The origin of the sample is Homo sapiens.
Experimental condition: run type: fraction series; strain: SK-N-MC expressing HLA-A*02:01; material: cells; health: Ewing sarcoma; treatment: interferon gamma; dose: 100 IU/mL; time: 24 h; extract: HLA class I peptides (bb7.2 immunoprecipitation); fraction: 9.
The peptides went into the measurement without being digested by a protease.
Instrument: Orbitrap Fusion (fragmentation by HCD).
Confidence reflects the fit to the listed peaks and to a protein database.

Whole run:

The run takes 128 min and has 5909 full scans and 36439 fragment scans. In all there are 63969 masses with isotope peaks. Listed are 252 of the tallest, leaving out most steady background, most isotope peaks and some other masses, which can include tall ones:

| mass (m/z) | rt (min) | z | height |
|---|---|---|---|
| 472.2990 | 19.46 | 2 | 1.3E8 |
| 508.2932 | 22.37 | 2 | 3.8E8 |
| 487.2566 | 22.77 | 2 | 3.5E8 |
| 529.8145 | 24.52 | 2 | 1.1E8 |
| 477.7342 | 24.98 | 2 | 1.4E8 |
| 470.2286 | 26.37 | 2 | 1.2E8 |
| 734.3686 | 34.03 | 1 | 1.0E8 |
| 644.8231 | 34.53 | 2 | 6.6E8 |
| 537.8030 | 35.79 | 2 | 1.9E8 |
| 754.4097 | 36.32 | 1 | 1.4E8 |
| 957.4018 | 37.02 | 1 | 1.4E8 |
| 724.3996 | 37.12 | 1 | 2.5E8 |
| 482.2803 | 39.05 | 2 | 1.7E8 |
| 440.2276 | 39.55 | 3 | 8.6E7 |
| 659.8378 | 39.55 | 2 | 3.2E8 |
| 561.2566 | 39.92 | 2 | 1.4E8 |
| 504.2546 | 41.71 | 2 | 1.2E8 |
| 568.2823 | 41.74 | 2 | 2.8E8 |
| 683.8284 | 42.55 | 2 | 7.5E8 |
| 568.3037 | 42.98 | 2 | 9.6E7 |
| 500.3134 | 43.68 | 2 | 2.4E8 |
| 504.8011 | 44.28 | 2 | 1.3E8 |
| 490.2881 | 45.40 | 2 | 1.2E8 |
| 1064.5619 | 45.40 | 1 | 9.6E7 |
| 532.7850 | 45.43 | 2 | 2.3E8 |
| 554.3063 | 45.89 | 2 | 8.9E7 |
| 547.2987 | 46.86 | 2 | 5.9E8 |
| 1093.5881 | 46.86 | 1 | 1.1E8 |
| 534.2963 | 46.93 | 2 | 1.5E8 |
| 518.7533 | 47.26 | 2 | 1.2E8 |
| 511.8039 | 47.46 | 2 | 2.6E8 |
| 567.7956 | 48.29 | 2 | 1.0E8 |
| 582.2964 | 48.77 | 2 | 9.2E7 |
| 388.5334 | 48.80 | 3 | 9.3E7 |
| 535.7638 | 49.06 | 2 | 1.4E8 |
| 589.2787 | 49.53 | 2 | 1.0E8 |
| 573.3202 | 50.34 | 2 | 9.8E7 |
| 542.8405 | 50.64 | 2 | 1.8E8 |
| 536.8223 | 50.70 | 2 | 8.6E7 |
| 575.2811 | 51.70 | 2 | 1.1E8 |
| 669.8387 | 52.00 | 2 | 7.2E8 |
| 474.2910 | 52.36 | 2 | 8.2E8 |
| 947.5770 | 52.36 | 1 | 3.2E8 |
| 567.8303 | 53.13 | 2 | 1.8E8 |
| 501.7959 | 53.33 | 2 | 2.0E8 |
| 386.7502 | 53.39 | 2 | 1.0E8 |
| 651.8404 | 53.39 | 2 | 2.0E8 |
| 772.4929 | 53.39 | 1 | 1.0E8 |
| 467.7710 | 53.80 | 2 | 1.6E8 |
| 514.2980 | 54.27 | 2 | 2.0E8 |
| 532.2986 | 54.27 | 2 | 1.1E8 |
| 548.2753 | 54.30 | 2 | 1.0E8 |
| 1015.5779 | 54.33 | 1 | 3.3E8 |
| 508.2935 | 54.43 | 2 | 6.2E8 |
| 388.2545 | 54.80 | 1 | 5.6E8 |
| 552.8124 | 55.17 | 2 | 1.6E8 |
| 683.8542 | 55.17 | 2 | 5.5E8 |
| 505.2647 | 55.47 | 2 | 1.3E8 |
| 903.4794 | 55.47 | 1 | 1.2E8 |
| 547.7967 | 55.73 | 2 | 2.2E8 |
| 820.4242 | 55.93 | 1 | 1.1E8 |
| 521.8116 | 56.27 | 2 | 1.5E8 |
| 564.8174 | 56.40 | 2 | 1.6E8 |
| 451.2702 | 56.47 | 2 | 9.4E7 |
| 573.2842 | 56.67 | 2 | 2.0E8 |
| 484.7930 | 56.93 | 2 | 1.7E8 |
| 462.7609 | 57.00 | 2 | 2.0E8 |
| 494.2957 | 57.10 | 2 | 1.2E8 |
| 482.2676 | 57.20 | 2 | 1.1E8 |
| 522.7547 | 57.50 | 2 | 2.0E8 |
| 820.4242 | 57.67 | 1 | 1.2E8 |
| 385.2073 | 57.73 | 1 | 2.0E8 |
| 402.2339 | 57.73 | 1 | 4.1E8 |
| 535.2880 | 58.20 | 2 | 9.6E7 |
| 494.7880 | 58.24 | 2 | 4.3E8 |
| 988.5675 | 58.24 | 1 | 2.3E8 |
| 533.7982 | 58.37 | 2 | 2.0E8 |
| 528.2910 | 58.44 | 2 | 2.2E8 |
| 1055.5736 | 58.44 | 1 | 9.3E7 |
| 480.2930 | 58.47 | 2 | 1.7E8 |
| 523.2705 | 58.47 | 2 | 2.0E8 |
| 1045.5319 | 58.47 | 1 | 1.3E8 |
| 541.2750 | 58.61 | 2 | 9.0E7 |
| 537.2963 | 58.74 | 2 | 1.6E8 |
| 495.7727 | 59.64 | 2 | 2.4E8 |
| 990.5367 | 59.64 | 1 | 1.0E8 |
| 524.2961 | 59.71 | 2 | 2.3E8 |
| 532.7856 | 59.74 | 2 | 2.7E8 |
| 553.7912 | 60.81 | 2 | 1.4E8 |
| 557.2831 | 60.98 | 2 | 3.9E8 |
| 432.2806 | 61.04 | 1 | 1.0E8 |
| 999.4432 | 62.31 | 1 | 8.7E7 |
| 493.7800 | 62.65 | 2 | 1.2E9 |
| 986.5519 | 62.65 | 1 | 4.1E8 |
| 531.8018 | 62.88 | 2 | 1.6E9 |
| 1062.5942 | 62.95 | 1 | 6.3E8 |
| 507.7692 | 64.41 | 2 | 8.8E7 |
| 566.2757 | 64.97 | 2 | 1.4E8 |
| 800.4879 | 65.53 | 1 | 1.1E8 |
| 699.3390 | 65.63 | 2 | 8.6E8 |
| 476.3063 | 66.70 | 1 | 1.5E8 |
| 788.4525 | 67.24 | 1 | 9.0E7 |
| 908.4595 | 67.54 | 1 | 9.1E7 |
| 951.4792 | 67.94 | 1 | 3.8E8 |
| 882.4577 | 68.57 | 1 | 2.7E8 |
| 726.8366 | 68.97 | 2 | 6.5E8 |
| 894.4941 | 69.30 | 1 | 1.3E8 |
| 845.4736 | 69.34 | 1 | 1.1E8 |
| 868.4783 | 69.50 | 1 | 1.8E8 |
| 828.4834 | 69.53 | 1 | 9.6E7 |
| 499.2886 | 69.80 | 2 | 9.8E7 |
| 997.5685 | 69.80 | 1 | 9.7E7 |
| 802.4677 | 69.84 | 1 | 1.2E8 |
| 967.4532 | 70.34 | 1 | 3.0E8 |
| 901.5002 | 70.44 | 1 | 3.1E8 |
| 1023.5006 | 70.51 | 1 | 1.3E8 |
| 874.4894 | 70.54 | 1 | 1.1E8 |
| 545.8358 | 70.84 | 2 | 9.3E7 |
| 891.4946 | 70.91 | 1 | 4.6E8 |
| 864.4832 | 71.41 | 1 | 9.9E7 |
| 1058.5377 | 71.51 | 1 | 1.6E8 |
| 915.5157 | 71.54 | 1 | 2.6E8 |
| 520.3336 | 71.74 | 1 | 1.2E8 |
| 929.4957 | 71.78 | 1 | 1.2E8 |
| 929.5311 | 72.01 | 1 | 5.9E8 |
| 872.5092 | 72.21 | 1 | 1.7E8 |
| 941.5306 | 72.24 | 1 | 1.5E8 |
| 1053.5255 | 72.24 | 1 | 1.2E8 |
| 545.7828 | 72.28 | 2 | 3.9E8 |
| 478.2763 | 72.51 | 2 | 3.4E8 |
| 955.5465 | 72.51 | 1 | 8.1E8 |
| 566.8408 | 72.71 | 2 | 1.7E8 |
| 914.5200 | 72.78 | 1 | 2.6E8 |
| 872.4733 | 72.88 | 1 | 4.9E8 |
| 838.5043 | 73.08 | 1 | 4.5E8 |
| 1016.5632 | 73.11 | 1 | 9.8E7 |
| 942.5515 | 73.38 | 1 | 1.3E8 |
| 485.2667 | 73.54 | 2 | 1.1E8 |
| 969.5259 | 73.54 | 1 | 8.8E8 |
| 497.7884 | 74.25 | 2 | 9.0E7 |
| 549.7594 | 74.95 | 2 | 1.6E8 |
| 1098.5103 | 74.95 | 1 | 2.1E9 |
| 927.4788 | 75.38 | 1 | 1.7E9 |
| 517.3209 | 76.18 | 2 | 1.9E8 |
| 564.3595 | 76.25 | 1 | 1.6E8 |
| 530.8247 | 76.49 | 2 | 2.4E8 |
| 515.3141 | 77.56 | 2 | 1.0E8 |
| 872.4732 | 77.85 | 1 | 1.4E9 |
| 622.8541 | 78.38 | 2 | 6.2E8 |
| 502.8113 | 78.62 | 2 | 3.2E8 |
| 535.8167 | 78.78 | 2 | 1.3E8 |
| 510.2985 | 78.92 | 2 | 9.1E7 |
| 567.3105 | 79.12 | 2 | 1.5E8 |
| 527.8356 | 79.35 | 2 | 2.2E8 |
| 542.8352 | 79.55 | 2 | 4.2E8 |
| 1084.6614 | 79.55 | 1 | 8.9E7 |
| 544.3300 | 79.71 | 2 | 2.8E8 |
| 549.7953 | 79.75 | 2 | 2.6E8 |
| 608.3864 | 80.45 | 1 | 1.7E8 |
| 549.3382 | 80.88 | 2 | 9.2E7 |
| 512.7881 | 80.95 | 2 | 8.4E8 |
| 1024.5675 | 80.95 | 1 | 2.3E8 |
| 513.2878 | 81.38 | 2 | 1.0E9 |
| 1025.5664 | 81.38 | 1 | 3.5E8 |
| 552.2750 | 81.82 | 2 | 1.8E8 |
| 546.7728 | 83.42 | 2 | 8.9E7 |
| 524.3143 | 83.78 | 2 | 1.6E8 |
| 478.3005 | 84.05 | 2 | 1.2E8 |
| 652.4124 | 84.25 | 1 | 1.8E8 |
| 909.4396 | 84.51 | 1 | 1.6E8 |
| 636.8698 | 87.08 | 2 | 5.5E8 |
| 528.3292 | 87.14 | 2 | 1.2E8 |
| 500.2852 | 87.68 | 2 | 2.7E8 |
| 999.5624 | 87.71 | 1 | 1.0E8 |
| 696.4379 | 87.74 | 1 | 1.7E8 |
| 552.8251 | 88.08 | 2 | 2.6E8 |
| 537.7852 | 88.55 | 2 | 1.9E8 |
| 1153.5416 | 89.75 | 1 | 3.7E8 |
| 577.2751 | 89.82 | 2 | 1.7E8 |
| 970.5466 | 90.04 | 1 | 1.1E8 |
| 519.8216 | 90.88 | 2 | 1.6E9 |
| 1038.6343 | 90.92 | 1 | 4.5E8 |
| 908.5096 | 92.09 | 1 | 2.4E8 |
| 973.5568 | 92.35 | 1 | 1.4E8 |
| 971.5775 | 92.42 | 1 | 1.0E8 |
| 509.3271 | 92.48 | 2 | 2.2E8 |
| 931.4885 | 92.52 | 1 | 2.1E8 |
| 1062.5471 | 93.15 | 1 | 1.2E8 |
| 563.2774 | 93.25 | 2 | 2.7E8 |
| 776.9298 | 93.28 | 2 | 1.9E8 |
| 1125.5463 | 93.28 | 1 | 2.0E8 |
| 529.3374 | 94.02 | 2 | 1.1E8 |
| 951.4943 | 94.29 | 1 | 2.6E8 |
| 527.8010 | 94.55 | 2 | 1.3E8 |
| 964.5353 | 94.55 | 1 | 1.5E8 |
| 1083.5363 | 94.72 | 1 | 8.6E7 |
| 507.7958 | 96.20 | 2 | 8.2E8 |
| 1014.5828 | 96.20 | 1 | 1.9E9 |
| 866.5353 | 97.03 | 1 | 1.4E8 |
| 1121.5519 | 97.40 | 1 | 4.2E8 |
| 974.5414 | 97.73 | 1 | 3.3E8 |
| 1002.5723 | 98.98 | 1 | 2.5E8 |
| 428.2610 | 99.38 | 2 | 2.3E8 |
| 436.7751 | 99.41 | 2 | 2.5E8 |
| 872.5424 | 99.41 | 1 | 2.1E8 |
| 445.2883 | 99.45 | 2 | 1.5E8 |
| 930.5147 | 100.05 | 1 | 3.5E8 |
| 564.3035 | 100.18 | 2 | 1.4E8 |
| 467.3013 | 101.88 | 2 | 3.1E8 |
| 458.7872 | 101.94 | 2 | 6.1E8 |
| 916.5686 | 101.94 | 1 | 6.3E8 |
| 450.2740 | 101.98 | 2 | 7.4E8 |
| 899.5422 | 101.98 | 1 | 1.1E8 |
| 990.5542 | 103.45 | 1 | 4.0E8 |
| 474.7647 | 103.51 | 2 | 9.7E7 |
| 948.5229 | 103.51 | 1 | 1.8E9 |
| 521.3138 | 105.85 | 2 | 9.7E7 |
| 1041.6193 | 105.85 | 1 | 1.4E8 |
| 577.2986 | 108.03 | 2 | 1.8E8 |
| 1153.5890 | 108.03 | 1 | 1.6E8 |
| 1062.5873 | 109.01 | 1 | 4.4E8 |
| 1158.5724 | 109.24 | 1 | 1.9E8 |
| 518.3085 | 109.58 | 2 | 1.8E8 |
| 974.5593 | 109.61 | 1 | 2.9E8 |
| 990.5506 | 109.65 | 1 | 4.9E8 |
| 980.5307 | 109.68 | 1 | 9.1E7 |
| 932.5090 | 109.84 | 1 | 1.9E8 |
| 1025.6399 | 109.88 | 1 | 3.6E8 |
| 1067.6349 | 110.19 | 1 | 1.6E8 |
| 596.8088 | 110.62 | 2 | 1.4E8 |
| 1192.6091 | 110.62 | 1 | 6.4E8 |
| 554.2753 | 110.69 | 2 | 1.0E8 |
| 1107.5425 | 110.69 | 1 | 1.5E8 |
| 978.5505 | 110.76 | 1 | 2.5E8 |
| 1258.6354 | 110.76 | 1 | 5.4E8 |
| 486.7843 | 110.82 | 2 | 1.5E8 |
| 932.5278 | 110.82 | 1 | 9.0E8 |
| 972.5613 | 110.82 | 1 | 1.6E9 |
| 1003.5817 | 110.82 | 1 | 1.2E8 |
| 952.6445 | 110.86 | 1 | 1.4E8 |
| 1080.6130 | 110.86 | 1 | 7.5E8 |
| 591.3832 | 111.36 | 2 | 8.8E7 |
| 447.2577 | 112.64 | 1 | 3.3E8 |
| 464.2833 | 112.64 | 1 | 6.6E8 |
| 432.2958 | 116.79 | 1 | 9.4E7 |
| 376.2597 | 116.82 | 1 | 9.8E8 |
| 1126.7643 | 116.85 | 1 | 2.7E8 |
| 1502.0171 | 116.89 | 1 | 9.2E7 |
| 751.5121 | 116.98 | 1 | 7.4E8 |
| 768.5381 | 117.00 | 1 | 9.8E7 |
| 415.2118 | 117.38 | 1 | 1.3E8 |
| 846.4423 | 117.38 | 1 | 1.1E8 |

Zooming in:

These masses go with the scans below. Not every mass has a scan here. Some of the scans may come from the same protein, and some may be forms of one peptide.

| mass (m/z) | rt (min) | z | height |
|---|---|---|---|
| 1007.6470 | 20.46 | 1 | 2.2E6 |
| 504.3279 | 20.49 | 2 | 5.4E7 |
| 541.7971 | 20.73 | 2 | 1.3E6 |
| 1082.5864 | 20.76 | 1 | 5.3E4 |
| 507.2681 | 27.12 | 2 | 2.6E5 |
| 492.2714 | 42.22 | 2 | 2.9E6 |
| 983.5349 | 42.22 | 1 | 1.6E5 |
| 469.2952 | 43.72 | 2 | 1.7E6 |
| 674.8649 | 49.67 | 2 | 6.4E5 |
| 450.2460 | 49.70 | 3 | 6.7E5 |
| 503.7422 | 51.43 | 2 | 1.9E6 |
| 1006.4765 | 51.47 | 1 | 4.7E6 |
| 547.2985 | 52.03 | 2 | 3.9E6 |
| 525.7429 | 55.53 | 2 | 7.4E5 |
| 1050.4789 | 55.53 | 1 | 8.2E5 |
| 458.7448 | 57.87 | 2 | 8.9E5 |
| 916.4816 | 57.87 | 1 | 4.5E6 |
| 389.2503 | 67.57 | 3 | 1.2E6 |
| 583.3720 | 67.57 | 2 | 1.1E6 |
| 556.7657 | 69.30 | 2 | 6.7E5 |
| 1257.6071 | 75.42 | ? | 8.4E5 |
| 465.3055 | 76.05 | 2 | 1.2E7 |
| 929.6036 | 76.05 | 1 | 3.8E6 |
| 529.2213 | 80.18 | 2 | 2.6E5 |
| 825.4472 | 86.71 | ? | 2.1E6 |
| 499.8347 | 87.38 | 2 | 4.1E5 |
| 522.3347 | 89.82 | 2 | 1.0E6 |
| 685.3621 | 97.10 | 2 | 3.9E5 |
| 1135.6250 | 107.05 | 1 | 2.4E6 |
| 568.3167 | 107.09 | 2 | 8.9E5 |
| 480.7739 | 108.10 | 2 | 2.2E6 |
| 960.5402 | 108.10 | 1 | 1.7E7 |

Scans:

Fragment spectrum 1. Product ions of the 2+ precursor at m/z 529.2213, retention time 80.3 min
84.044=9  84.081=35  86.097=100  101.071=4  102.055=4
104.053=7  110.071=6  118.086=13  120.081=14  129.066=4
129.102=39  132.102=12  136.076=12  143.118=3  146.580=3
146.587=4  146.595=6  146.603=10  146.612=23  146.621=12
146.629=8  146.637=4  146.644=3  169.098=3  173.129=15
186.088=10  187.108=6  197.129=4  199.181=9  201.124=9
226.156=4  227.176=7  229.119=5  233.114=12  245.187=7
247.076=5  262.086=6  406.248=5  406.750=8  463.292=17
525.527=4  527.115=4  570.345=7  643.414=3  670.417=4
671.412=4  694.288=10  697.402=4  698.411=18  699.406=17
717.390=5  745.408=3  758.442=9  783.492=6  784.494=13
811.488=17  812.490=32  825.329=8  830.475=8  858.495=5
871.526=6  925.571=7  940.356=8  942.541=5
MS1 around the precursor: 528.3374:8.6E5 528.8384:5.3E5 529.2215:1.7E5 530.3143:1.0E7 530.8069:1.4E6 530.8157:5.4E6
Sequences that fit:
- NM[Oxidation]VDFAMDV | low
From: Eukaryotic translation initiation factor 3 subunit E (EIF3E, P60228), if the peptide is right
What each peak is: [(104.053, "imm(M)"), (118.086, "y1"), (120.081, "imm(F)"), (233.114, "y2"), (262.086, "b2"), (694.288, "b6"), (825.329, "b7"), (940.356, "b8")]

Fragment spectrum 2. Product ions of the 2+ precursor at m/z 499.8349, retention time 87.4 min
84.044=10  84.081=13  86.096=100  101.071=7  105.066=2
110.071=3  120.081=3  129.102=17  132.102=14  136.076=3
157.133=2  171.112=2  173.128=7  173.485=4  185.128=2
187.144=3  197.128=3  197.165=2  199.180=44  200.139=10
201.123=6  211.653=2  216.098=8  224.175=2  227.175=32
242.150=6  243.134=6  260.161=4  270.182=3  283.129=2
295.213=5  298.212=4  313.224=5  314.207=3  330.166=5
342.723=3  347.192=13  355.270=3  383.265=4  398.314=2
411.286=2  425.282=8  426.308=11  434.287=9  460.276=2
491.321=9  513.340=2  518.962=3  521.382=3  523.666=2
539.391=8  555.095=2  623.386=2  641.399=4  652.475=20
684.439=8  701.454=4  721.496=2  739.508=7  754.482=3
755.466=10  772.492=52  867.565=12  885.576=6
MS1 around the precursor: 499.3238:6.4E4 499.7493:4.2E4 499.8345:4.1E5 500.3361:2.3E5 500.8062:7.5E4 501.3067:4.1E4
Sequences that fit:
- LLAKLLSQL | very high
From: Uncharacterized protein C15orf39 (C15orf39, Q6ZRI6)
What each peak is: [(84.044, "imm(Q-NH3)"), (84.081, "imm(K-NH3)"), (86.096, "imm(L/I)"), (101.071, "imm(Q)"), (132.102, "y1"), (157.133, "int. LA-CO"), (173.128, "int. LS-CO"), (185.128, "int. LA"), (199.180, "a2"), (200.139, "int. AK"), (201.123, "int. LS"), (216.098, "int. SQ"), (227.175, "b2"), (242.150, "y2-H2O"), (243.134, "y2-NH3"), (260.161, "y2"), (298.212, "b3"), (313.224, "int. LAK"), (314.207, "int. LLS"), (330.166, "y3-NH3"), (347.192, "y3"), (355.270, "int. KLL"), (398.314, "a4"), (425.282, "b8-H2O++"), (426.308, "b4"), (434.287, "b8++"), (460.276, "y4"), (491.321, "prec-NH3++"), (521.382, "b5-H2O"), (539.391, "b5"), (652.475, "b6"), (701.454, "y6"), (721.496, "b7-H2O"), (739.508, "b7"), (754.482, "y7-H2O"), (755.466, "y7-NH3"), (772.492, "y7"), (867.565, "b8"), (885.576, "y8")]

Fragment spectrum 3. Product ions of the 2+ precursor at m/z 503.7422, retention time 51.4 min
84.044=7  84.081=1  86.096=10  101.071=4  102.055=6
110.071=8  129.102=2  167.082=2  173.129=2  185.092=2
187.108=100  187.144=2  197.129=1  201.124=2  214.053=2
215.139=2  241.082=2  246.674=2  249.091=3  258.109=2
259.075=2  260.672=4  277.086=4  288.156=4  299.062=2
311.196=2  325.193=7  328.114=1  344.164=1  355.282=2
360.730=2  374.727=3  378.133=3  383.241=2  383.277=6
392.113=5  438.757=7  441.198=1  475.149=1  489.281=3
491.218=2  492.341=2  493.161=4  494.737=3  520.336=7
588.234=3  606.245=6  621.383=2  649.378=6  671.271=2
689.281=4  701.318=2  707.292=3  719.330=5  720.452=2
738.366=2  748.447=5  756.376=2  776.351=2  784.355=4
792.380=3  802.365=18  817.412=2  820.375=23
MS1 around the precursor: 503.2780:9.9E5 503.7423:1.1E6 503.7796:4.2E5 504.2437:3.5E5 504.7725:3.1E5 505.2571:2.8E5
Sequences that fit:
- LTM[Oxidation]EDLTPA | high
From: Transcription initiation factor TFIID subunit 10 (TAF10, Q12962)
What each peak is: [(84.044, "imm(E-H2O)"), (86.096, "imm(L/I)"), (102.055, "imm(E)"), (187.108, "y2"), (187.144, "a2"), (197.129, "b2-H2O"), (215.139, "b2"), (249.091, "int. TM[Oxidation]"), (259.075, "int. M[Oxidation]E-H2O"), (277.086, "int. M[Oxidation]E"), (288.156, "y3"), (344.164, "b3-H2O"), (378.133, "int. TM[Oxidation]E"), (392.113, "int. M[Oxidation]ED"), (491.218, "b4"), (493.161, "int. TM[Oxidation]ED"), (494.737, "prec-H2O++"), (588.234, "b5-H2O"), (606.245, "b5"), (701.318, "b6-H2O"), (719.330, "b6"), (756.376, "b7-CH4SO"), (792.380, "a7"), (802.365, "b7-H2O"), (820.375, "b7")]

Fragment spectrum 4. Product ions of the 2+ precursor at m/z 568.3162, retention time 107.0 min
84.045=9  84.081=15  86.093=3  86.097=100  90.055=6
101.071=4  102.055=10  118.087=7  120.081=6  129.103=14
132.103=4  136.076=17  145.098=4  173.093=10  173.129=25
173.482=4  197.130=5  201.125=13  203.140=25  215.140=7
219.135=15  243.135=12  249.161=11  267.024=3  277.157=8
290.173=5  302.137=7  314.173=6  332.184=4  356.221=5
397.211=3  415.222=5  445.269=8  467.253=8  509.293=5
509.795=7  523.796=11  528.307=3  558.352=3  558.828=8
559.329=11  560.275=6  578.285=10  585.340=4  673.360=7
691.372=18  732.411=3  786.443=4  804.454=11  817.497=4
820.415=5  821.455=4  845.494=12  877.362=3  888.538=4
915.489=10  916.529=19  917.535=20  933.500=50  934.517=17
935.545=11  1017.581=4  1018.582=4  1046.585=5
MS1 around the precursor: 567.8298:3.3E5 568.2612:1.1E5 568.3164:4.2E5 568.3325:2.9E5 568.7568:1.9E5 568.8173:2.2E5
Sequences that fit:
- YLTAEILELA | very high
From: Histone H2A type 1-D (H2AC7, P20671) (or a close relative)
What each peak is: [(84.045, "imm(E-H2O)"), (86.097, "imm(L/I)"), (90.055, "y1"), (102.055, "imm(E)"), (136.076, "imm(Y)"), (145.098, "int. TA-CO"), (173.093, "int. TA"), (197.130, "int. LT-H2O"), (203.140, "y2"), (215.140, "int. LT"), (243.135, "int. EI"), (249.161, "a2"), (277.157, "b2"), (302.137, "int. TAE"), (314.173, "y3-H2O"), (332.184, "y3"), (356.221, "int. EIL"), (415.222, "int. LTAE"), (445.269, "y4"), (558.352, "y5"), (560.275, "b5-H2O"), (578.285, "b5"), (673.360, "b6-H2O"), (691.372, "b6"), (786.443, "b7-H2O"), (804.454, "b7"), (915.489, "b8-H2O"), (933.500, "b8"), (1018.582, "a9"), (1046.585, "b9")]
Looks chimeric with: SLLDRFLATV (2+, m/z 567.83): y1 118.087, b2 201.125, y2 219.135, y3 290.173, b5 585.340, b6 732.411, y7 821.455, b7 845.494, b8 916.529, b9 1017.581

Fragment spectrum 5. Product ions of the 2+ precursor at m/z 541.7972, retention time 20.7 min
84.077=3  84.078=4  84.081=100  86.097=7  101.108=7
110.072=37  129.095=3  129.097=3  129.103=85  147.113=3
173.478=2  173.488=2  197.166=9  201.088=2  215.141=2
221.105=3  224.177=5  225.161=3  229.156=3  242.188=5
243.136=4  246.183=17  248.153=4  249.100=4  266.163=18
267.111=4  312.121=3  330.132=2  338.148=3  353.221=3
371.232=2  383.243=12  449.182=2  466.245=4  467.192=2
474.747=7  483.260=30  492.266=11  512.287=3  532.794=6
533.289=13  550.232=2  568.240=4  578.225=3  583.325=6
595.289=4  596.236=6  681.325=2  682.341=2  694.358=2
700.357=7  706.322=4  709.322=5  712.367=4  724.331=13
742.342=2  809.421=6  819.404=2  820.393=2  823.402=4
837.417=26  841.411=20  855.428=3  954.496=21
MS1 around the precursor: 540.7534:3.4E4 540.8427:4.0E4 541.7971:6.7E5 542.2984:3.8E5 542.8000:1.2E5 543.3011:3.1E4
Sequences that fit:
- KLEEAEHKV | very high
From: Protein CASP (CUX1, Q13948)
What each peak is: [(84.081, "imm(K-NH3)"), (86.097, "imm(L/I)"), (101.108, "a1"), (110.072, "imm(H)"), (201.088, "int. EA"), (215.141, "int. LE-CO"), (224.177, "b2-H2O"), (225.161, "b2-NH3"), (229.156, "y2-NH3"), (242.188, "b2"), (243.136, "int. LE"), (246.183, "y2"), (249.100, "int. EH-H2O"), (266.163, "int. HK"), (267.111, "int. EH"), (312.121, "int. EEA-H2O"), (330.132, "int. EEA"), (338.148, "int. AEH"), (353.221, "b3-H2O"), (371.232, "b3"), (383.243, "y3"), (466.245, "int. AEHK"), (467.192, "int. EAEH"), (474.747, "b8-NH3++"), (483.260, "b8++"), (512.287, "y4"), (532.794, "prec-H2O++"), (533.289, "prec-NH3++"), (583.325, "y5"), (682.341, "b6-H2O"), (694.358, "y6-H2O"), (700.357, "b6"), (712.367, "y6"), (809.421, "a7"), (819.404, "b7-H2O"), (820.393, "b7-NH3"), (823.402, "y7-H2O"), (837.417, "b7"), (841.411, "y7"), (954.496, "y8")]

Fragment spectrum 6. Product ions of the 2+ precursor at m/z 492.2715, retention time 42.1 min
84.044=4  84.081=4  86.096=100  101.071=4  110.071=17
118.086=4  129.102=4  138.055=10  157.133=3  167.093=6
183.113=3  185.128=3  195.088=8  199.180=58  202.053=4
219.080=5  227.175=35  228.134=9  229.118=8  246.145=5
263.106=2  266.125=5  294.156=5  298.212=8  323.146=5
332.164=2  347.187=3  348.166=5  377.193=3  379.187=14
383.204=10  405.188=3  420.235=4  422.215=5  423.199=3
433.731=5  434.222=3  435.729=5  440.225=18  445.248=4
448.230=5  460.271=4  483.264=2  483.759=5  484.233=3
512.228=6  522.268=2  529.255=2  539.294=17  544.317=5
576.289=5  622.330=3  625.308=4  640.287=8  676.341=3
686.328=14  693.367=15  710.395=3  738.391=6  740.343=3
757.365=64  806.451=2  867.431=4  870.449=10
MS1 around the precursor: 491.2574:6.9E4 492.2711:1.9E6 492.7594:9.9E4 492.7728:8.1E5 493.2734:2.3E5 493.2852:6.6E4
Sequences that fit:
- LLAM[Oxidation]VGHQV | very high
From: Gem-associated protein 7 (GEMIN7, Q9H840)
What each peak is: [(84.044, "imm(Q-NH3)"), (86.096, "imm(L/I)"), (101.071, "imm(Q)"), (110.071, "imm(H)"), (118.086, "y1"), (157.133, "int. LA-CO"), (167.093, "int. GH-CO"), (185.128, "int. LA"), (195.088, "int. GH"), (199.180, "a2"), (219.080, "int. AM[Oxidation]"), (227.175, "b2"), (228.134, "y2-H2O"), (229.118, "y2-NH3"), (246.145, "y2"), (266.125, "int. HQ"), (294.156, "int. VGH"), (298.212, "b3"), (323.146, "int. GHQ"), (332.164, "int. LAM[Oxidation]"), (347.187, "y7-CH4SO++"), (379.187, "y7++"), (383.204, "y3"), (422.215, "y4-H2O"), (423.199, "y4-NH3"), (433.731, "b8++"), (435.729, "y8++"), (440.225, "y4"), (445.248, "b4"), (460.271, "prec-CH4SO++"), (483.264, "prec-H2O++"), (483.759, "prec-NH3++"), (522.268, "y5-NH3"), (539.294, "y5"), (544.317, "b5"), (622.330, "y6-CH4SO"), (686.328, "y6"), (693.367, "y7-CH4SO"), (738.391, "b7"), (740.343, "y7-NH3"), (757.365, "y7"), (806.451, "y8-CH4SO"), (870.449, "y8")]

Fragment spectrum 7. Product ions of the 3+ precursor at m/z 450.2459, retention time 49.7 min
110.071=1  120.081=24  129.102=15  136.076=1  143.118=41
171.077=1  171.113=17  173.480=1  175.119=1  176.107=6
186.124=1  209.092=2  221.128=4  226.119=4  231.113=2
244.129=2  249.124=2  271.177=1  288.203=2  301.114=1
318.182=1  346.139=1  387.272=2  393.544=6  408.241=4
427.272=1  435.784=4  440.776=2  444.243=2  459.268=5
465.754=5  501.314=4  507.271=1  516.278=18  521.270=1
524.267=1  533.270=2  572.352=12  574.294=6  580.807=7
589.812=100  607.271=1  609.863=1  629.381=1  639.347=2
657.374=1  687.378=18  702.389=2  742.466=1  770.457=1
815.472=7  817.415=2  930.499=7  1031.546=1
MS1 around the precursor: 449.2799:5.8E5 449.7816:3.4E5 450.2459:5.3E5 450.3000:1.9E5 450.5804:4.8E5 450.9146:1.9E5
Sequences that fit:
- AVFTDKDANVRL | very high
From: Testis-expressed protein 10 (TEX10, Q9NXF1)
What each peak is: [(120.081, "imm(F)"), (143.118, "a2"), (171.113, "b2"), (221.128, "int. FT-CO"), (231.113, "int. FT-H2O"), (244.129, "int. DK"), (249.124, "int. FT"), (271.177, "y2-NH3"), (288.203, "y2"), (301.114, "int. DAN"), (318.182, "b3"), (387.272, "y3"), (393.544, "y10+++"), (408.241, "y7++"), (444.243, "prec-H2O+++"), (465.754, "y8++"), (501.314, "y4"), (507.271, "y9-H2O++"), (516.278, "y9++"), (572.352, "y5"), (580.807, "y10-H2O++"), (589.812, "y10++"), (639.347, "y11++"), (687.378, "y6"), (815.472, "y7"), (930.499, "y8"), (1031.546, "y9")]

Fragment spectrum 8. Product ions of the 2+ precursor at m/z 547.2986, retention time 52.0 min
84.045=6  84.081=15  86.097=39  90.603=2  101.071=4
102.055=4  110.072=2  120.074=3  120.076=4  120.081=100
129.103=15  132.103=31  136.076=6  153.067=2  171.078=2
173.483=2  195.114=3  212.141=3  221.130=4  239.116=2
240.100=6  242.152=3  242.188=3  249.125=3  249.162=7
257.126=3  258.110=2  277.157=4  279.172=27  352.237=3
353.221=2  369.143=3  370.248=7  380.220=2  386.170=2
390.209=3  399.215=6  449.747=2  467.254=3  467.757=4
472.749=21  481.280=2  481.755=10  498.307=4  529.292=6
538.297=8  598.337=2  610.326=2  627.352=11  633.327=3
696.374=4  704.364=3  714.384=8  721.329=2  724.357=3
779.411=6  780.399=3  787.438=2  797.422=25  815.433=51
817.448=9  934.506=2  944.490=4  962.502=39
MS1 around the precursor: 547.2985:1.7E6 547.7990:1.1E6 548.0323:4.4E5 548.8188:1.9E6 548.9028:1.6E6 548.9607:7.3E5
Sequences that fit:
- KLQQESTFL | very high
From: Nuclear pore complex protein Nup50 (NUP50, Q9UKX7)
What each peak is: [(84.045, "imm(E-H2O)"), (84.081, "imm(K-NH3)"), (86.097, "imm(L/I)"), (101.071, "imm(Q)"), (102.055, "imm(E)"), (120.081, "imm(F)"), (132.103, "y1"), (221.130, "int. TF-CO"), (240.100, "int. QE-H2O"), (242.152, "int. LQ"), (242.188, "b2"), (249.125, "int. TF"), (257.126, "int. QQ"), (258.110, "int. QE"), (279.172, "y2"), (352.237, "b3-H2O"), (353.221, "b3-NH3"), (370.248, "b3"), (380.220, "y3"), (386.170, "int. QQE"), (399.215, "b7-H2O++"), (467.254, "y4"), (472.749, "b8-H2O++"), (481.280, "b4-NH3"), (481.755, "b8++"), (498.307, "b4"), (538.297, "prec-H2O++"), (610.326, "b5-NH3"), (627.352, "b5"), (696.374, "b6-H2O"), (714.384, "b6"), (724.357, "y6"), (787.438, "a7"), (797.422, "b7-H2O"), (815.433, "b7"), (934.506, "a8"), (944.490, "b8-H2O"), (962.502, "b8")]

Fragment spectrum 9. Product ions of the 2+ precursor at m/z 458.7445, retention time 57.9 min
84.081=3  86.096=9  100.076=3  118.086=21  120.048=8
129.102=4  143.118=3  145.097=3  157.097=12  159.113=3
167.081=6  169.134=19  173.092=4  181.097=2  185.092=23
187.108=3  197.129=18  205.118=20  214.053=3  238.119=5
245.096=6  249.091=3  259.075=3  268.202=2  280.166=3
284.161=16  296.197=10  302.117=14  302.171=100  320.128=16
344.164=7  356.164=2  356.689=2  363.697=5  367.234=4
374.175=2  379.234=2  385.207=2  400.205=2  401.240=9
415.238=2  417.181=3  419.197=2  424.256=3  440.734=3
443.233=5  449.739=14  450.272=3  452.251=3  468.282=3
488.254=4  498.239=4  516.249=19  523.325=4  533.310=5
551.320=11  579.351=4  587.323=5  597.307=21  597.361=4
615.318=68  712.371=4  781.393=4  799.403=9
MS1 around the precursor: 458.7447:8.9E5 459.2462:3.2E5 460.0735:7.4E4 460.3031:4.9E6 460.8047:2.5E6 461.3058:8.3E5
Sequences that fit:
- ATM[Oxidation]PVVPSV | very high
From: Endophilin-B2 (SH3GLB2, Q9NR46)
What each peak is: [(100.076, "y1-H2O"), (118.086, "y1"), (145.097, "a2"), (157.097, "int. PS-CO"), (167.081, "int. PS-H2O"), (169.134, "int. PV-CO"), (173.092, "b2"), (185.092, "int. PS"), (187.108, "y2-H2O"), (197.129, "int. PV"), (205.118, "y2"), (245.096, "int. M[Oxidation]P"), (249.091, "int. TM[Oxidation]"), (284.161, "y3-H2O"), (296.197, "int. PVV"), (302.117, "b3-H2O"), (302.171, "y3"), (320.128, "b3"), (344.164, "int. M[Oxidation]PV"), (401.240, "y4"), (417.181, "b4"), (443.233, "int. M[Oxidation]PVV"), (449.739, "prec-H2O++"), (452.251, "b5-CH4SO"), (488.254, "a5"), (498.239, "b5-H2O"), (516.249, "b5"), (551.320, "b6-CH4SO"), (579.351, "y6-H2O"), (587.323, "a6"), (597.307, "b6-H2O"), (597.361, "y6"), (615.318, "b6"), (712.371, "b7"), (781.393, "b8-H2O"), (799.403, "b8")]

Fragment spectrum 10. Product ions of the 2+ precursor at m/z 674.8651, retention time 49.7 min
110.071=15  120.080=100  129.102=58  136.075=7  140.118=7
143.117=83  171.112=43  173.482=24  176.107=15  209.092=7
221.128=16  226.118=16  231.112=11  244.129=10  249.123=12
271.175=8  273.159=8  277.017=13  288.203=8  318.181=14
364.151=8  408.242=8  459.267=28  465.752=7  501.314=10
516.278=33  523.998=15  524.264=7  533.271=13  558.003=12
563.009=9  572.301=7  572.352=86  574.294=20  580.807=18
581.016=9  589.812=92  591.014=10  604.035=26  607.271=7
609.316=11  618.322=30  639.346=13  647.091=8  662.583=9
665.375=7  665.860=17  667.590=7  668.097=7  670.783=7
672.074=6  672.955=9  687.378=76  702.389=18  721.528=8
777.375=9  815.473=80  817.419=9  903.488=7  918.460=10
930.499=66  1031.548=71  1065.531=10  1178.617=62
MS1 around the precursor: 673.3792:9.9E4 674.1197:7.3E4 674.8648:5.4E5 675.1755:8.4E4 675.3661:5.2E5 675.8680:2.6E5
Same neutral mass as scan 7, at another charge and at about the same time. Shared peaks include scan 7's y7, y7++, y8, y8++, y9, y9++, y10++ and y11++.
Sequences that fit:
- AVFTDKDANVRL | very high
From: Testis-expressed protein 10 (TEX10, Q9NXF1)
What each peak is: [(120.080, "imm(F)"), (143.117, "a2"), (171.112, "b2"), (221.128, "int. FT-CO"), (231.112, "int. FT-H2O"), (244.129, "int. DK"), (249.123, "int. FT"), (271.175, "y2-NH3"), (288.203, "y2"), (318.181, "b3"), (364.151, "int. FTD"), (408.242, "y7++"), (465.752, "y8++"), (501.314, "y4"), (516.278, "y9++"), (572.352, "y5"), (580.807, "y10-H2O++"), (589.812, "y10++"), (609.316, "b11++"), (639.346, "y11++"), (665.860, "prec-H2O++"), (687.378, "y6"), (777.375, "b7"), (815.473, "y7"), (930.499, "y8"), (1031.548, "y9"), (1178.617, "y10")]

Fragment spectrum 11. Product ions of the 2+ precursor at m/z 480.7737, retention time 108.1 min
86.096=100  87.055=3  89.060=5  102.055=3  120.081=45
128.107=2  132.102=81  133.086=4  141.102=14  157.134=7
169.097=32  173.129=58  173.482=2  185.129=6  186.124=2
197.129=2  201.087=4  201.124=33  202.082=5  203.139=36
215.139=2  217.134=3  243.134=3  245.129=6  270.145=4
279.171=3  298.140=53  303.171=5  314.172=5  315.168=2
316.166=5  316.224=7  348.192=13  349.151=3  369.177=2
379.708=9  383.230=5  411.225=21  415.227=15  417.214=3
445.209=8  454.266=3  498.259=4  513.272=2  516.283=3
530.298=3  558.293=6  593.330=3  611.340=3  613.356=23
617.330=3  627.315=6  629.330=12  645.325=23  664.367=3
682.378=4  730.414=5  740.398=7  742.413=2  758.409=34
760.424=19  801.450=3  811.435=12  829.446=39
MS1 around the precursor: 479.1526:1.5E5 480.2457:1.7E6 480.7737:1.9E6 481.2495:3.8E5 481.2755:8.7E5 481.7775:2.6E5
Sequences that fit:
- SLFPAELAL | very high
From: Pseudouridylate synthase TRUB1 (TRUB1, Q8WWH5)
What each peak is: [(86.096, "imm(L/I)"), (102.055, "imm(E)"), (120.081, "imm(F)"), (132.102, "y1"), (141.102, "int. PA-CO"), (169.097, "int. PA"), (173.129, "a2"), (185.129, "y2-H2O"), (201.087, "int. AE"), (201.124, "b2"), (203.139, "y2"), (215.139, "int. EL-CO"), (217.134, "int. FP-CO"), (243.134, "int. EL"), (245.129, "int. FP"), (298.140, "int. PAE"), (314.172, "int. AEL"), (316.166, "int. FPA"), (316.224, "y3"), (348.192, "b3"), (411.225, "int. PAEL"), (445.209, "int. FPAE"), (516.283, "b5"), (613.356, "y6"), (617.330, "a6"), (627.315, "b6-H2O"), (645.325, "b6"), (730.414, "a7"), (740.398, "b7-H2O"), (742.413, "y7-H2O"), (758.409, "b7"), (760.424, "y7"), (801.450, "a8"), (811.435, "b8-H2O"), (829.446, "b8")]

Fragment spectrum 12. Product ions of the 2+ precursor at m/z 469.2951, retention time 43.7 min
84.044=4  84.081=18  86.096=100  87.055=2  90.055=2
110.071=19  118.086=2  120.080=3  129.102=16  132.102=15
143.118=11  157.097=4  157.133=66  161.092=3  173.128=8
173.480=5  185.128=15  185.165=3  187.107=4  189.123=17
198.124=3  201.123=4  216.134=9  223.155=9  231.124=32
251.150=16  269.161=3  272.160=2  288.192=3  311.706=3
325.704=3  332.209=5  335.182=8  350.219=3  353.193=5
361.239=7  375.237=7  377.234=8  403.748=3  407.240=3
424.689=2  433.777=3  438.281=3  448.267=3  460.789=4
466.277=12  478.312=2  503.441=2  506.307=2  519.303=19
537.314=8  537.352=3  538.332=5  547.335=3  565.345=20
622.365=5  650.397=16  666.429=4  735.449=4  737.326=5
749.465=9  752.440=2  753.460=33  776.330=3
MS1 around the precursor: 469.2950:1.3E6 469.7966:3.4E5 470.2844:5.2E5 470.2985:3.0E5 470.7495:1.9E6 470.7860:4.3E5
Sequences that fit:
- AISKHLVGL | very high
From: Testis-expressed protein 10 (TEX10, Q9NXF1)
What each peak is: [(84.081, "imm(K-NH3)"), (86.096, "imm(L/I)"), (110.071, "imm(H)"), (129.102, "int. VG-CO"), (132.102, "y1"), (157.097, "int. VG"), (157.133, "a2"), (173.128, "int. IS-CO"), (185.128, "b2"), (189.123, "y2"), (198.124, "int. SK-H2O"), (201.123, "int. IS"), (216.134, "int. SK"), (223.155, "int. HL-CO"), (251.150, "int. HL"), (269.161, "b5++"), (272.160, "b3"), (288.192, "y3"), (325.704, "b6++"), (335.182, "int. SKH-H2O"), (350.219, "int. HLV"), (353.193, "int. SKH"), (375.237, "b7++"), (377.234, "y7++"), (403.748, "b8++"), (407.240, "int. HLVG"), (433.777, "y8++"), (466.277, "int. ISKH"), (478.312, "int. KHLV"), (519.303, "b5-H2O"), (537.314, "b5"), (538.332, "y5"), (650.397, "b6"), (666.429, "y6"), (735.449, "y7-H2O"), (749.465, "b7"), (753.460, "y7")]

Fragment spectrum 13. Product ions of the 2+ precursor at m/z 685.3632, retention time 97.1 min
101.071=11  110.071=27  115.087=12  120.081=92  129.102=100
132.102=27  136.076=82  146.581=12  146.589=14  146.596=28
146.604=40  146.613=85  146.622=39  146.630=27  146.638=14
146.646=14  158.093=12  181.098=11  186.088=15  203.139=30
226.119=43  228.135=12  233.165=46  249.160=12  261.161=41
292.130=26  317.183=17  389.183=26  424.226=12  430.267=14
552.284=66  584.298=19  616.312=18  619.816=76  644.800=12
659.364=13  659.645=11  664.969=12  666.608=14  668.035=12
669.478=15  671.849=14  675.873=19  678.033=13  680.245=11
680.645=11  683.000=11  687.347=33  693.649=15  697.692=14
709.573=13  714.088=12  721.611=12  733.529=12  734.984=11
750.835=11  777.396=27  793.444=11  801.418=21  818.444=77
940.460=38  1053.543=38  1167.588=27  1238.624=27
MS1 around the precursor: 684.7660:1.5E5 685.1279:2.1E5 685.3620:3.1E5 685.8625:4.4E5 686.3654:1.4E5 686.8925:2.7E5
Sequences that fit:
- FLYQPQYLNAI | very high
From: Eukaryotic translation initiation factor 3 subunit E (EIF3E, P60228)
What each peak is: [(101.071, "imm(Q)"), (120.081, "imm(F)"), (132.102, "y1"), (136.076, "imm(Y)"), (158.093, "int. NA-CO"), (186.088, "int. NA"), (203.139, "y2"), (226.119, "int. QP"), (228.135, "int. LN"), (233.165, "a2"), (261.161, "b2"), (292.130, "int. YQ"), (317.183, "y3"), (389.183, "int. YQP"), (424.226, "b3"), (430.267, "y4"), (552.284, "b4"), (616.312, "int. PQYLN"), (687.347, "int. PQYLNA"), (777.396, "b6"), (801.418, "y7-NH3"), (818.444, "y7"), (940.460, "b7"), (1053.543, "b8"), (1167.588, "b9"), (1238.624, "b10")]

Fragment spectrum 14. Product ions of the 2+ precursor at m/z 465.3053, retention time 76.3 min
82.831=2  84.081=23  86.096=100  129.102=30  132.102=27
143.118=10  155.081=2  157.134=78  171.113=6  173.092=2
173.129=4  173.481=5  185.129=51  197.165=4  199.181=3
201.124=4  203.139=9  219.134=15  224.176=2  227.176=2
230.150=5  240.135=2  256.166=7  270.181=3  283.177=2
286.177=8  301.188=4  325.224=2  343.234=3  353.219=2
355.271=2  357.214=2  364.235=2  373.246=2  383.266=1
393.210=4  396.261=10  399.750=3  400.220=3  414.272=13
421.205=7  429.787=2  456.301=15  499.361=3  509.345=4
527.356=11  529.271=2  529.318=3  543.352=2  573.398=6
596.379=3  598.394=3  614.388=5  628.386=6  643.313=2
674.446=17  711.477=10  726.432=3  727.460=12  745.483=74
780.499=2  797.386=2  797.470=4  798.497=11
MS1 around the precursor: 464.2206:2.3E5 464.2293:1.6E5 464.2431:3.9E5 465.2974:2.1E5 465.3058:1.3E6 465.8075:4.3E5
Sequences that fit:
- ALATKLLSL | very high
From: Pseudouridylate synthase TRUB1 (TRUB1, Q8WWH5)
What each peak is: [(84.081, "imm(K-NH3)"), (86.096, "imm(L/I)"), (132.102, "y1"), (155.081, "int. AT-H2O"), (157.134, "a2"), (173.092, "int. AT"), (185.129, "b2"), (199.181, "int. LL-CO"), (201.124, "y2-H2O"), (219.134, "y2"), (227.176, "int. LL"), (230.150, "int. TK"), (256.166, "b3"), (283.177, "int. ATK-H2O"), (286.177, "int. LAT"), (301.188, "int. ATK"), (325.224, "int. TKL-H2O"), (343.234, "int. TKL"), (355.271, "int. KLL"), (357.214, "b4"), (373.246, "y7++"), (414.272, "int. LATK"), (429.787, "y8++"), (456.301, "prec-H2O++"), (573.398, "y5"), (598.394, "b6"), (674.446, "y6"), (711.477, "b7"), (745.483, "y7"), (780.499, "b8-H2O")]

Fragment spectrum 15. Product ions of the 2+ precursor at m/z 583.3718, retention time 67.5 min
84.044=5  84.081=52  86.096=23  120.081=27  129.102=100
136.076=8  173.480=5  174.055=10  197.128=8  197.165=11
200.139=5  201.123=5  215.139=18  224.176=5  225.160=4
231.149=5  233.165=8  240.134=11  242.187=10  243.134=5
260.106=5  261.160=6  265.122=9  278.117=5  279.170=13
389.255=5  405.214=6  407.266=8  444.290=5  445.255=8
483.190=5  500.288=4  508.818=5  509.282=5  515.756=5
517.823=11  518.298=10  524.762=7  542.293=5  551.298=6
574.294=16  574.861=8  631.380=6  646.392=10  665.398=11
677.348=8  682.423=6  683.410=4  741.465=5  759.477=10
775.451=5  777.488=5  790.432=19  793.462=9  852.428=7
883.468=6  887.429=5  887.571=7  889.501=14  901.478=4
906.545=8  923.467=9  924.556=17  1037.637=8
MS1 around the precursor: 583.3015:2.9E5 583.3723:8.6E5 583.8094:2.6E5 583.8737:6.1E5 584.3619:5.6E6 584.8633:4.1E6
Sequences that fit:
- KLFEKIKFL | very high
From: Protein CASP (CUX1, Q13948)
What each peak is: [(84.044, "imm(E-H2O)"), (84.081, "imm(K-NH3)"), (86.096, "imm(L/I)"), (120.081, "imm(F)"), (224.176, "b2-H2O"), (225.160, "b2-NH3"), (242.187, "b2"), (261.160, "y2-H2O"), (279.170, "y2"), (389.255, "b3"), (405.214, "int. FEK"), (407.266, "y3"), (444.290, "b7++"), (500.288, "b4-H2O"), (508.818, "b8-H2O++"), (517.823, "b8++"), (518.298, "b4"), (574.861, "prec-NH3++"), (646.392, "b5"), (741.465, "b6-H2O"), (759.477, "b6"), (777.488, "y6"), (887.571, "b7"), (906.545, "y7-H2O"), (924.556, "y7"), (1037.637, "y8")]

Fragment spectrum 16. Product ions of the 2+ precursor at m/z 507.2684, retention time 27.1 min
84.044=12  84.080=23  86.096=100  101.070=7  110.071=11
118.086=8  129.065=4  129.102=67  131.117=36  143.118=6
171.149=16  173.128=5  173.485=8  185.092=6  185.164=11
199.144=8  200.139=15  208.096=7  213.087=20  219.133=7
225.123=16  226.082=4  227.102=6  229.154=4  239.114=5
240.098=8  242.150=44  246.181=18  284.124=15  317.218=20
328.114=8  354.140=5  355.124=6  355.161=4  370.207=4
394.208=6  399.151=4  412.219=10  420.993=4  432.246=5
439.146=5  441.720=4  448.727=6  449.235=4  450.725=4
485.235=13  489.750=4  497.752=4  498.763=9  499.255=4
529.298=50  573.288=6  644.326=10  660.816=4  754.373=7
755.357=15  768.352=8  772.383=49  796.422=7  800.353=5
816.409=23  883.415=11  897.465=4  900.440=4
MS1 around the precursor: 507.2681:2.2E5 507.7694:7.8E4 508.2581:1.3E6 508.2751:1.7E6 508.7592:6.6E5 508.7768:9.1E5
Sequences that fit:
- LQQDPDAKV | very high
From: S-adenosylmethionine synthase isoform type-2 (MAT2A, P31153)
What each peak is: [(84.044, "imm(Q-NH3)"), (84.080, "imm(K-NH3)"), (86.096, "imm(L/I)"), (101.070, "imm(Q)"), (118.086, "y1"), (185.092, "int. DP-CO"), (200.139, "int. AK"), (213.087, "int. DP"), (225.123, "b2-NH3"), (229.154, "y2-NH3"), (242.150, "b2"), (246.181, "y2"), (284.124, "int. PDA"), (317.218, "y3"), (328.114, "int. DPD"), (370.207, "b3"), (399.151, "int. DPDA"), (412.219, "int. PDAK"), (432.246, "y4"), (441.720, "y8-H2O++"), (448.727, "b8++"), (450.725, "y8++"), (485.235, "b4"), (529.298, "y5"), (644.326, "y6"), (754.373, "y7-H2O"), (755.357, "y7-NH3"), (768.352, "b7"), (772.383, "y7"), (883.415, "y8-NH3"), (900.440, "y8")]
Looks chimeric with: VVDKPEQTV (2+, m/z 507.78): b2 199.144, y2 219.133, y5 573.288, b7 796.422, y7 816.409, b8 897.465

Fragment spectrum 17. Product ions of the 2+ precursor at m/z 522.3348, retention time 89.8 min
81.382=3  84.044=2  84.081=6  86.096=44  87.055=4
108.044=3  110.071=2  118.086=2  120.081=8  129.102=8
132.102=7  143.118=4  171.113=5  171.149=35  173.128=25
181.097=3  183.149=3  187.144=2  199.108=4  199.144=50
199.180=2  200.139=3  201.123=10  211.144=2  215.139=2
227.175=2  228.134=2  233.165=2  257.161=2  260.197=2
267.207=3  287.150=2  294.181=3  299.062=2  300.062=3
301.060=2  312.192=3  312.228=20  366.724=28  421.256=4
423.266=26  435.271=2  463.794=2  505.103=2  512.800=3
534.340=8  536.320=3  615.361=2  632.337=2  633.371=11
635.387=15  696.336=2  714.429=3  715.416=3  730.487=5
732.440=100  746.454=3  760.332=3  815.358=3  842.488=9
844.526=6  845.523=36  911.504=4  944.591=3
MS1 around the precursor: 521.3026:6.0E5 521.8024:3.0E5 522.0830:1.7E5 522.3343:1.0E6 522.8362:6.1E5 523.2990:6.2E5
Sequences that fit:
- VVLPTLFRV | very high
From: Rho GTPase-activating protein SYDE2 (SYDE2, Q5VT97)
What each peak is: [(86.096, "imm(L/I)"), (118.086, "y1"), (120.081, "imm(F)"), (171.113, "int. PT-CO"), (171.149, "a2"), (181.097, "int. PT-H2O"), (183.149, "int. LP-CO"), (187.144, "int. TL-CO"), (199.108, "int. PT"), (199.144, "b2"), (211.144, "int. LP"), (215.139, "int. TL"), (257.161, "y2-NH3"), (294.181, "int. LPT-H2O"), (312.192, "int. LPT"), (312.228, "b3"), (366.724, "y6++"), (421.256, "y3"), (423.266, "y7++"), (463.794, "b8++"), (534.340, "y4"), (615.361, "int. PTLFR"), (635.387, "y5"), (714.429, "y6-H2O"), (715.416, "y6-NH3"), (732.440, "y6"), (845.523, "y7"), (944.591, "y8")]

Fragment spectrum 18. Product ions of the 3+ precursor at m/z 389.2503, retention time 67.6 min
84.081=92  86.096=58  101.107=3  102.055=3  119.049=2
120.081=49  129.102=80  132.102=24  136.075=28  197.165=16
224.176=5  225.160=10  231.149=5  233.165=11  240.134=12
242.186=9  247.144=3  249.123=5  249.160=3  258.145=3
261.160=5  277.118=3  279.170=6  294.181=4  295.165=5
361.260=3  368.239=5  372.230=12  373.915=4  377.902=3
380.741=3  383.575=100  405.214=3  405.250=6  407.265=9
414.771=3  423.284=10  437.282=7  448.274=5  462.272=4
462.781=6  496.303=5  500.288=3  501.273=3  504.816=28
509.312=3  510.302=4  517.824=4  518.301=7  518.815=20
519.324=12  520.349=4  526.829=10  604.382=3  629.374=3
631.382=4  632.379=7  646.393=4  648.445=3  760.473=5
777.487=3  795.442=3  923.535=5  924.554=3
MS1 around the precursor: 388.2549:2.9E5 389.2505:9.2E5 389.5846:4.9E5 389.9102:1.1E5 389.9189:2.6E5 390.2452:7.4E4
The same neutral mass as scan 15, at another charge and at about the same time. Recurring here: that scan's b2, b4, b5, b8++, y2, y3, y6 and y7.
Sequences that fit:
- KLFEKIKFL | very high
From: Protein CASP (CUX1, Q13948)
What each peak is: [(84.081, "imm(K-NH3)"), (86.096, "imm(L/I)"), (101.107, "a1"), (102.055, "imm(E)"), (120.081, "imm(F)"), (132.102, "y1"), (224.176, "b2-H2O"), (225.160, "b2-NH3"), (240.134, "int. EK-H2O"), (242.186, "b2"), (249.123, "int. FE-CO"), (258.145, "int. EK"), (261.160, "y2-H2O"), (277.118, "int. FE"), (279.170, "y2"), (361.260, "a3"), (372.230, "b3-NH3"), (383.575, "prec-NH3+++"), (405.214, "int. FEK"), (407.265, "y3"), (462.781, "y7++"), (500.288, "b4-H2O"), (501.273, "b4-NH3"), (509.312, "b8-NH3++"), (517.824, "b8++"), (518.301, "b4"), (519.324, "y8++"), (520.349, "y4"), (646.393, "b5"), (648.445, "y5"), (777.487, "y6"), (924.554, "y7")]

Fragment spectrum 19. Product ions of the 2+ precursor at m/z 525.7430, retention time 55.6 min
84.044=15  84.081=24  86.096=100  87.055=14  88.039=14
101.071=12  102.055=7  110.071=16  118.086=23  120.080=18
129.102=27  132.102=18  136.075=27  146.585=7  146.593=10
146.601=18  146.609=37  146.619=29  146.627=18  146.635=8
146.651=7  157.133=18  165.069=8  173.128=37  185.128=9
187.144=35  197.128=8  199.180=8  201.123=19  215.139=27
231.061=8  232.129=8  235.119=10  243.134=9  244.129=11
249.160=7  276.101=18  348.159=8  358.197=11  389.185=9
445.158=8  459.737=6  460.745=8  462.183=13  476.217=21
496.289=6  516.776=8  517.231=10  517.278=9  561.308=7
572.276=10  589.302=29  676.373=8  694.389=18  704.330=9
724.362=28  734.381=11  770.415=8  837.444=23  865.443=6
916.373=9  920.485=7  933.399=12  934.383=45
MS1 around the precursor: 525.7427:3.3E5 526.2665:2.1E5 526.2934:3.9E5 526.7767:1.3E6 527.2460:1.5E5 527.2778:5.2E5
Sequences that fit:
- SLM[Oxidation]QIDDNV | very high
From: Monoacylglycerol lipase ABHD2 (ABHD2, P08910)
What each peak is: [(84.044, "imm(Q-NH3)"), (86.096, "imm(L/I)"), (87.055, "imm(N)"), (88.039, "imm(D)"), (101.071, "imm(Q)"), (118.086, "y1"), (173.128, "a2"), (201.123, "b2"), (232.129, "y2"), (348.159, "b3"), (389.185, "int. LM[Oxidation]Q"), (445.158, "y4-NH3"), (462.183, "y4"), (476.217, "b4"), (517.231, "prec-NH3++"), (561.308, "a5"), (572.276, "b5-NH3"), (589.302, "b5"), (704.330, "b6"), (916.373, "b8-NH3"), (933.399, "b8")]

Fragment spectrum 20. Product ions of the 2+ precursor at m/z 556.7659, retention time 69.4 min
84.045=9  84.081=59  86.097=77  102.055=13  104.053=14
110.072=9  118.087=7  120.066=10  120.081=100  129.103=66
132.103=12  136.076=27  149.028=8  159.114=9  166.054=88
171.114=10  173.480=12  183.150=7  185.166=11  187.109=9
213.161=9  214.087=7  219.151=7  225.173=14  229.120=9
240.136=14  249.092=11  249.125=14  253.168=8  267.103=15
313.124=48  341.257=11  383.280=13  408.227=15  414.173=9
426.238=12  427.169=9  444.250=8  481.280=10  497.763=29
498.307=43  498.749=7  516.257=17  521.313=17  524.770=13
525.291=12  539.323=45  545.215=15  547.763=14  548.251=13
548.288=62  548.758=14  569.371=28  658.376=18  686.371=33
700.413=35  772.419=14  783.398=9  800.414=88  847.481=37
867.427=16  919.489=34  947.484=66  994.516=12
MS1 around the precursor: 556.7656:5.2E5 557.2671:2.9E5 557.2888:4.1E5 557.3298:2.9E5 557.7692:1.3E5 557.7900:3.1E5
Sequences that fit:
- RLLDGMNFM[Oxidation] | very high
From: Zinc finger FYVE domain-containing protein 1 (ZFYVE1, Q9HBF4)
What each peak is: [(86.097, "imm(L/I)"), (102.055, "y1-CH4SO"), (104.053, "imm(M)"), (120.081, "imm(F)"), (166.054, "y1"), (229.120, "int. LD"), (249.125, "y2-CH4SO"), (253.168, "b2-NH3"), (313.124, "y2"), (383.280, "b3"), (427.169, "y3"), (481.280, "b4-NH3"), (498.307, "b4"), (524.770, "prec-CH4SO++"), (547.763, "prec-H2O++"), (548.251, "prec-NH3++"), (548.758, "prec-NH3++ M+1"), (658.376, "a6"), (686.371, "b6"), (772.419, "a7"), (800.414, "b7"), (919.489, "a8"), (947.484, "b8")]
Looks chimeric with: KLVEVMFM[Oxidation]T (2+, m/z 557.29): y1 120.066, y2 267.103, b3 341.257, y3 414.173, y4 545.215, b5 569.371, b6 700.413, b7 847.481, b8 994.516

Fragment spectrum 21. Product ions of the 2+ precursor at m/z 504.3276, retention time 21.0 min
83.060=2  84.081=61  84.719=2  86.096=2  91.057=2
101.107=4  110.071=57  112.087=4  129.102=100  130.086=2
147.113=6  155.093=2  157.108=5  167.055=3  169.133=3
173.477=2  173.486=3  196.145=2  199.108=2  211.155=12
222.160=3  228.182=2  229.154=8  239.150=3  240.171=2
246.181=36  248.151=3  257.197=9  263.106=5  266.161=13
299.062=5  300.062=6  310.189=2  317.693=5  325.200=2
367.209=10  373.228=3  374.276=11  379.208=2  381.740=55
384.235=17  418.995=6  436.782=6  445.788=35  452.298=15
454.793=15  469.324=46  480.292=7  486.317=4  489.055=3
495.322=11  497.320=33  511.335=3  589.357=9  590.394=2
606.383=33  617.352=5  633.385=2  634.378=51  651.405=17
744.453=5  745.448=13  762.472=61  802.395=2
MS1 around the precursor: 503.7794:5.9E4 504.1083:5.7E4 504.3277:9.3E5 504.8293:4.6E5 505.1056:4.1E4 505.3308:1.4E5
Sequences that fit:
- RVAGIHKKV | very high
From: Large ribosomal subunit protein eL13 (RPL13, P26373)
What each peak is: [(84.081, "imm(K-NH3)"), (86.096, "imm(L/I)"), (101.107, "imm(K)"), (110.071, "imm(H)"), (112.087, "imm(R-NH3)"), (228.182, "a2"), (229.154, "y2-NH3"), (239.150, "b2-NH3"), (246.181, "y2"), (257.197, "int. KK"), (266.161, "int. HK"), (310.189, "b3-NH3"), (317.693, "b6++"), (367.209, "b4-NH3"), (373.228, "b7-NH3++"), (374.276, "y3"), (379.208, "int. AGIH"), (381.740, "b7++"), (384.235, "b4"), (436.782, "b8-H2O++"), (445.788, "b8++"), (469.324, "a5"), (480.292, "b5-NH3"), (495.322, "prec-H2O++"), (497.320, "b5"), (511.335, "y4"), (606.383, "a6"), (617.352, "b6-NH3"), (634.378, "b6"), (745.448, "b7-NH3"), (762.472, "b7")]

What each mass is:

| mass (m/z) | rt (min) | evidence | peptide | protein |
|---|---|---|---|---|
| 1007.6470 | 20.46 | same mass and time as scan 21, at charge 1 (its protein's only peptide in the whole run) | RVAGIHKKV | RPL13 (rests on one peptide) |
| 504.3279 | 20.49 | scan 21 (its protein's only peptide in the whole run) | RVAGIHKKV | RPL13 (rests on one peptide) |
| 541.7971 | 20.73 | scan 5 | KLEEAEHKV | CUX1 |
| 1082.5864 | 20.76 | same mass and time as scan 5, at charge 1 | KLEEAEHKV | CUX1 |
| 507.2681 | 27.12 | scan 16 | LQQDPDAKV | MAT2A |
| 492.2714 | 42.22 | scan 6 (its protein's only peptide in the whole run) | LLAM[Oxidation]VGHQV | GEMIN7 (rests on one peptide) |
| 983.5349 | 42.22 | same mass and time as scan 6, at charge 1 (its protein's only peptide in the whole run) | LLAM[Oxidation]VGHQV | GEMIN7 (rests on one peptide) |
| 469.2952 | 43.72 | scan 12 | AISKHLVGL | TEX10 |
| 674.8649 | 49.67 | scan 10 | AVFTDKDANVRL | TEX10 |
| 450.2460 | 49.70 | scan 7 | AVFTDKDANVRL | TEX10 |
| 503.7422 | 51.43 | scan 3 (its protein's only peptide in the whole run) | LTM[Oxidation]EDLTPA | TAF10 (rests on one peptide) |
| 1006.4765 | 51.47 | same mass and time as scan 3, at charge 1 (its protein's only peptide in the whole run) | LTM[Oxidation]EDLTPA | TAF10 (rests on one peptide) |
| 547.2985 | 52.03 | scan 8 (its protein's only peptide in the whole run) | KLQQESTFL | NUP50 (rests on one peptide) |
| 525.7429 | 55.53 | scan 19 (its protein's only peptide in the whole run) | SLM[Oxidation]QIDDNV | ABHD2 (rests on one peptide) |
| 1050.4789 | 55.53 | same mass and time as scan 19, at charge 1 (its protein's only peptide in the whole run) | SLM[Oxidation]QIDDNV | ABHD2 (rests on one peptide) |
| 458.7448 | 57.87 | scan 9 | ATM[Oxidation]PVVPSV | SH3GLB2 |
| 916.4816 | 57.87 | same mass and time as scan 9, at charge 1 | ATM[Oxidation]PVVPSV | SH3GLB2 |
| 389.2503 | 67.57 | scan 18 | KLFEKIKFL | CUX1 |
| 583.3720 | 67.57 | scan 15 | KLFEKIKFL | CUX1 |
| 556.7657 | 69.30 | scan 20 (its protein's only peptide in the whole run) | RLLDGMNFM[Oxidation] | ZFYVE1 (rests on one peptide) |
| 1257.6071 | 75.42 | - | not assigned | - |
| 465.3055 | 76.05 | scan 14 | ALATKLLSL | TRUB1 |
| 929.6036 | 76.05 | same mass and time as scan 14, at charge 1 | ALATKLLSL | TRUB1 |
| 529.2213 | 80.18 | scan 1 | NM[Oxidation]VDFAMDV (uncertain) | EIF3E, if the peptide is right |
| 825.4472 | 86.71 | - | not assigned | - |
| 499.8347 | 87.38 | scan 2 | LLAKLLSQL | C15orf39 |
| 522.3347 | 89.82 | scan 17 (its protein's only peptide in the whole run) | VVLPTLFRV | SYDE2 (rests on one peptide) |
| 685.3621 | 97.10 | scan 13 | FLYQPQYLNAI | EIF3E |
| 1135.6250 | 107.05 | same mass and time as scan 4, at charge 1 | YLTAEILELA | H2AC7 (or a close relative) |
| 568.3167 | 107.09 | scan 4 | YLTAEILELA | H2AC7 (or a close relative) |
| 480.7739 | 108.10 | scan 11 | SLFPAELAL | TRUB1 |
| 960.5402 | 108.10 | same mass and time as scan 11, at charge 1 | SLFPAELAL | TRUB1 |

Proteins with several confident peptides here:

- Scans 5, 15 and 18: 2 peptides of Protein CASP (CUX1, Q13948). These scans cover residues 200-208 and 546-554 of its 678 residues.
- Scans 7, 10 and 12: 2 peptides of Testis-expressed protein 10 (TEX10, Q9NXF1). These scans cover residues 105-116 and 756-764 of its 929 residues.
- Scans 11 and 14: 2 peptides of Pseudouridylate synthase TRUB1 (TRUB1, Q8WWH5). These scans cover residues 60-68 and 309-317 of its 349 residues.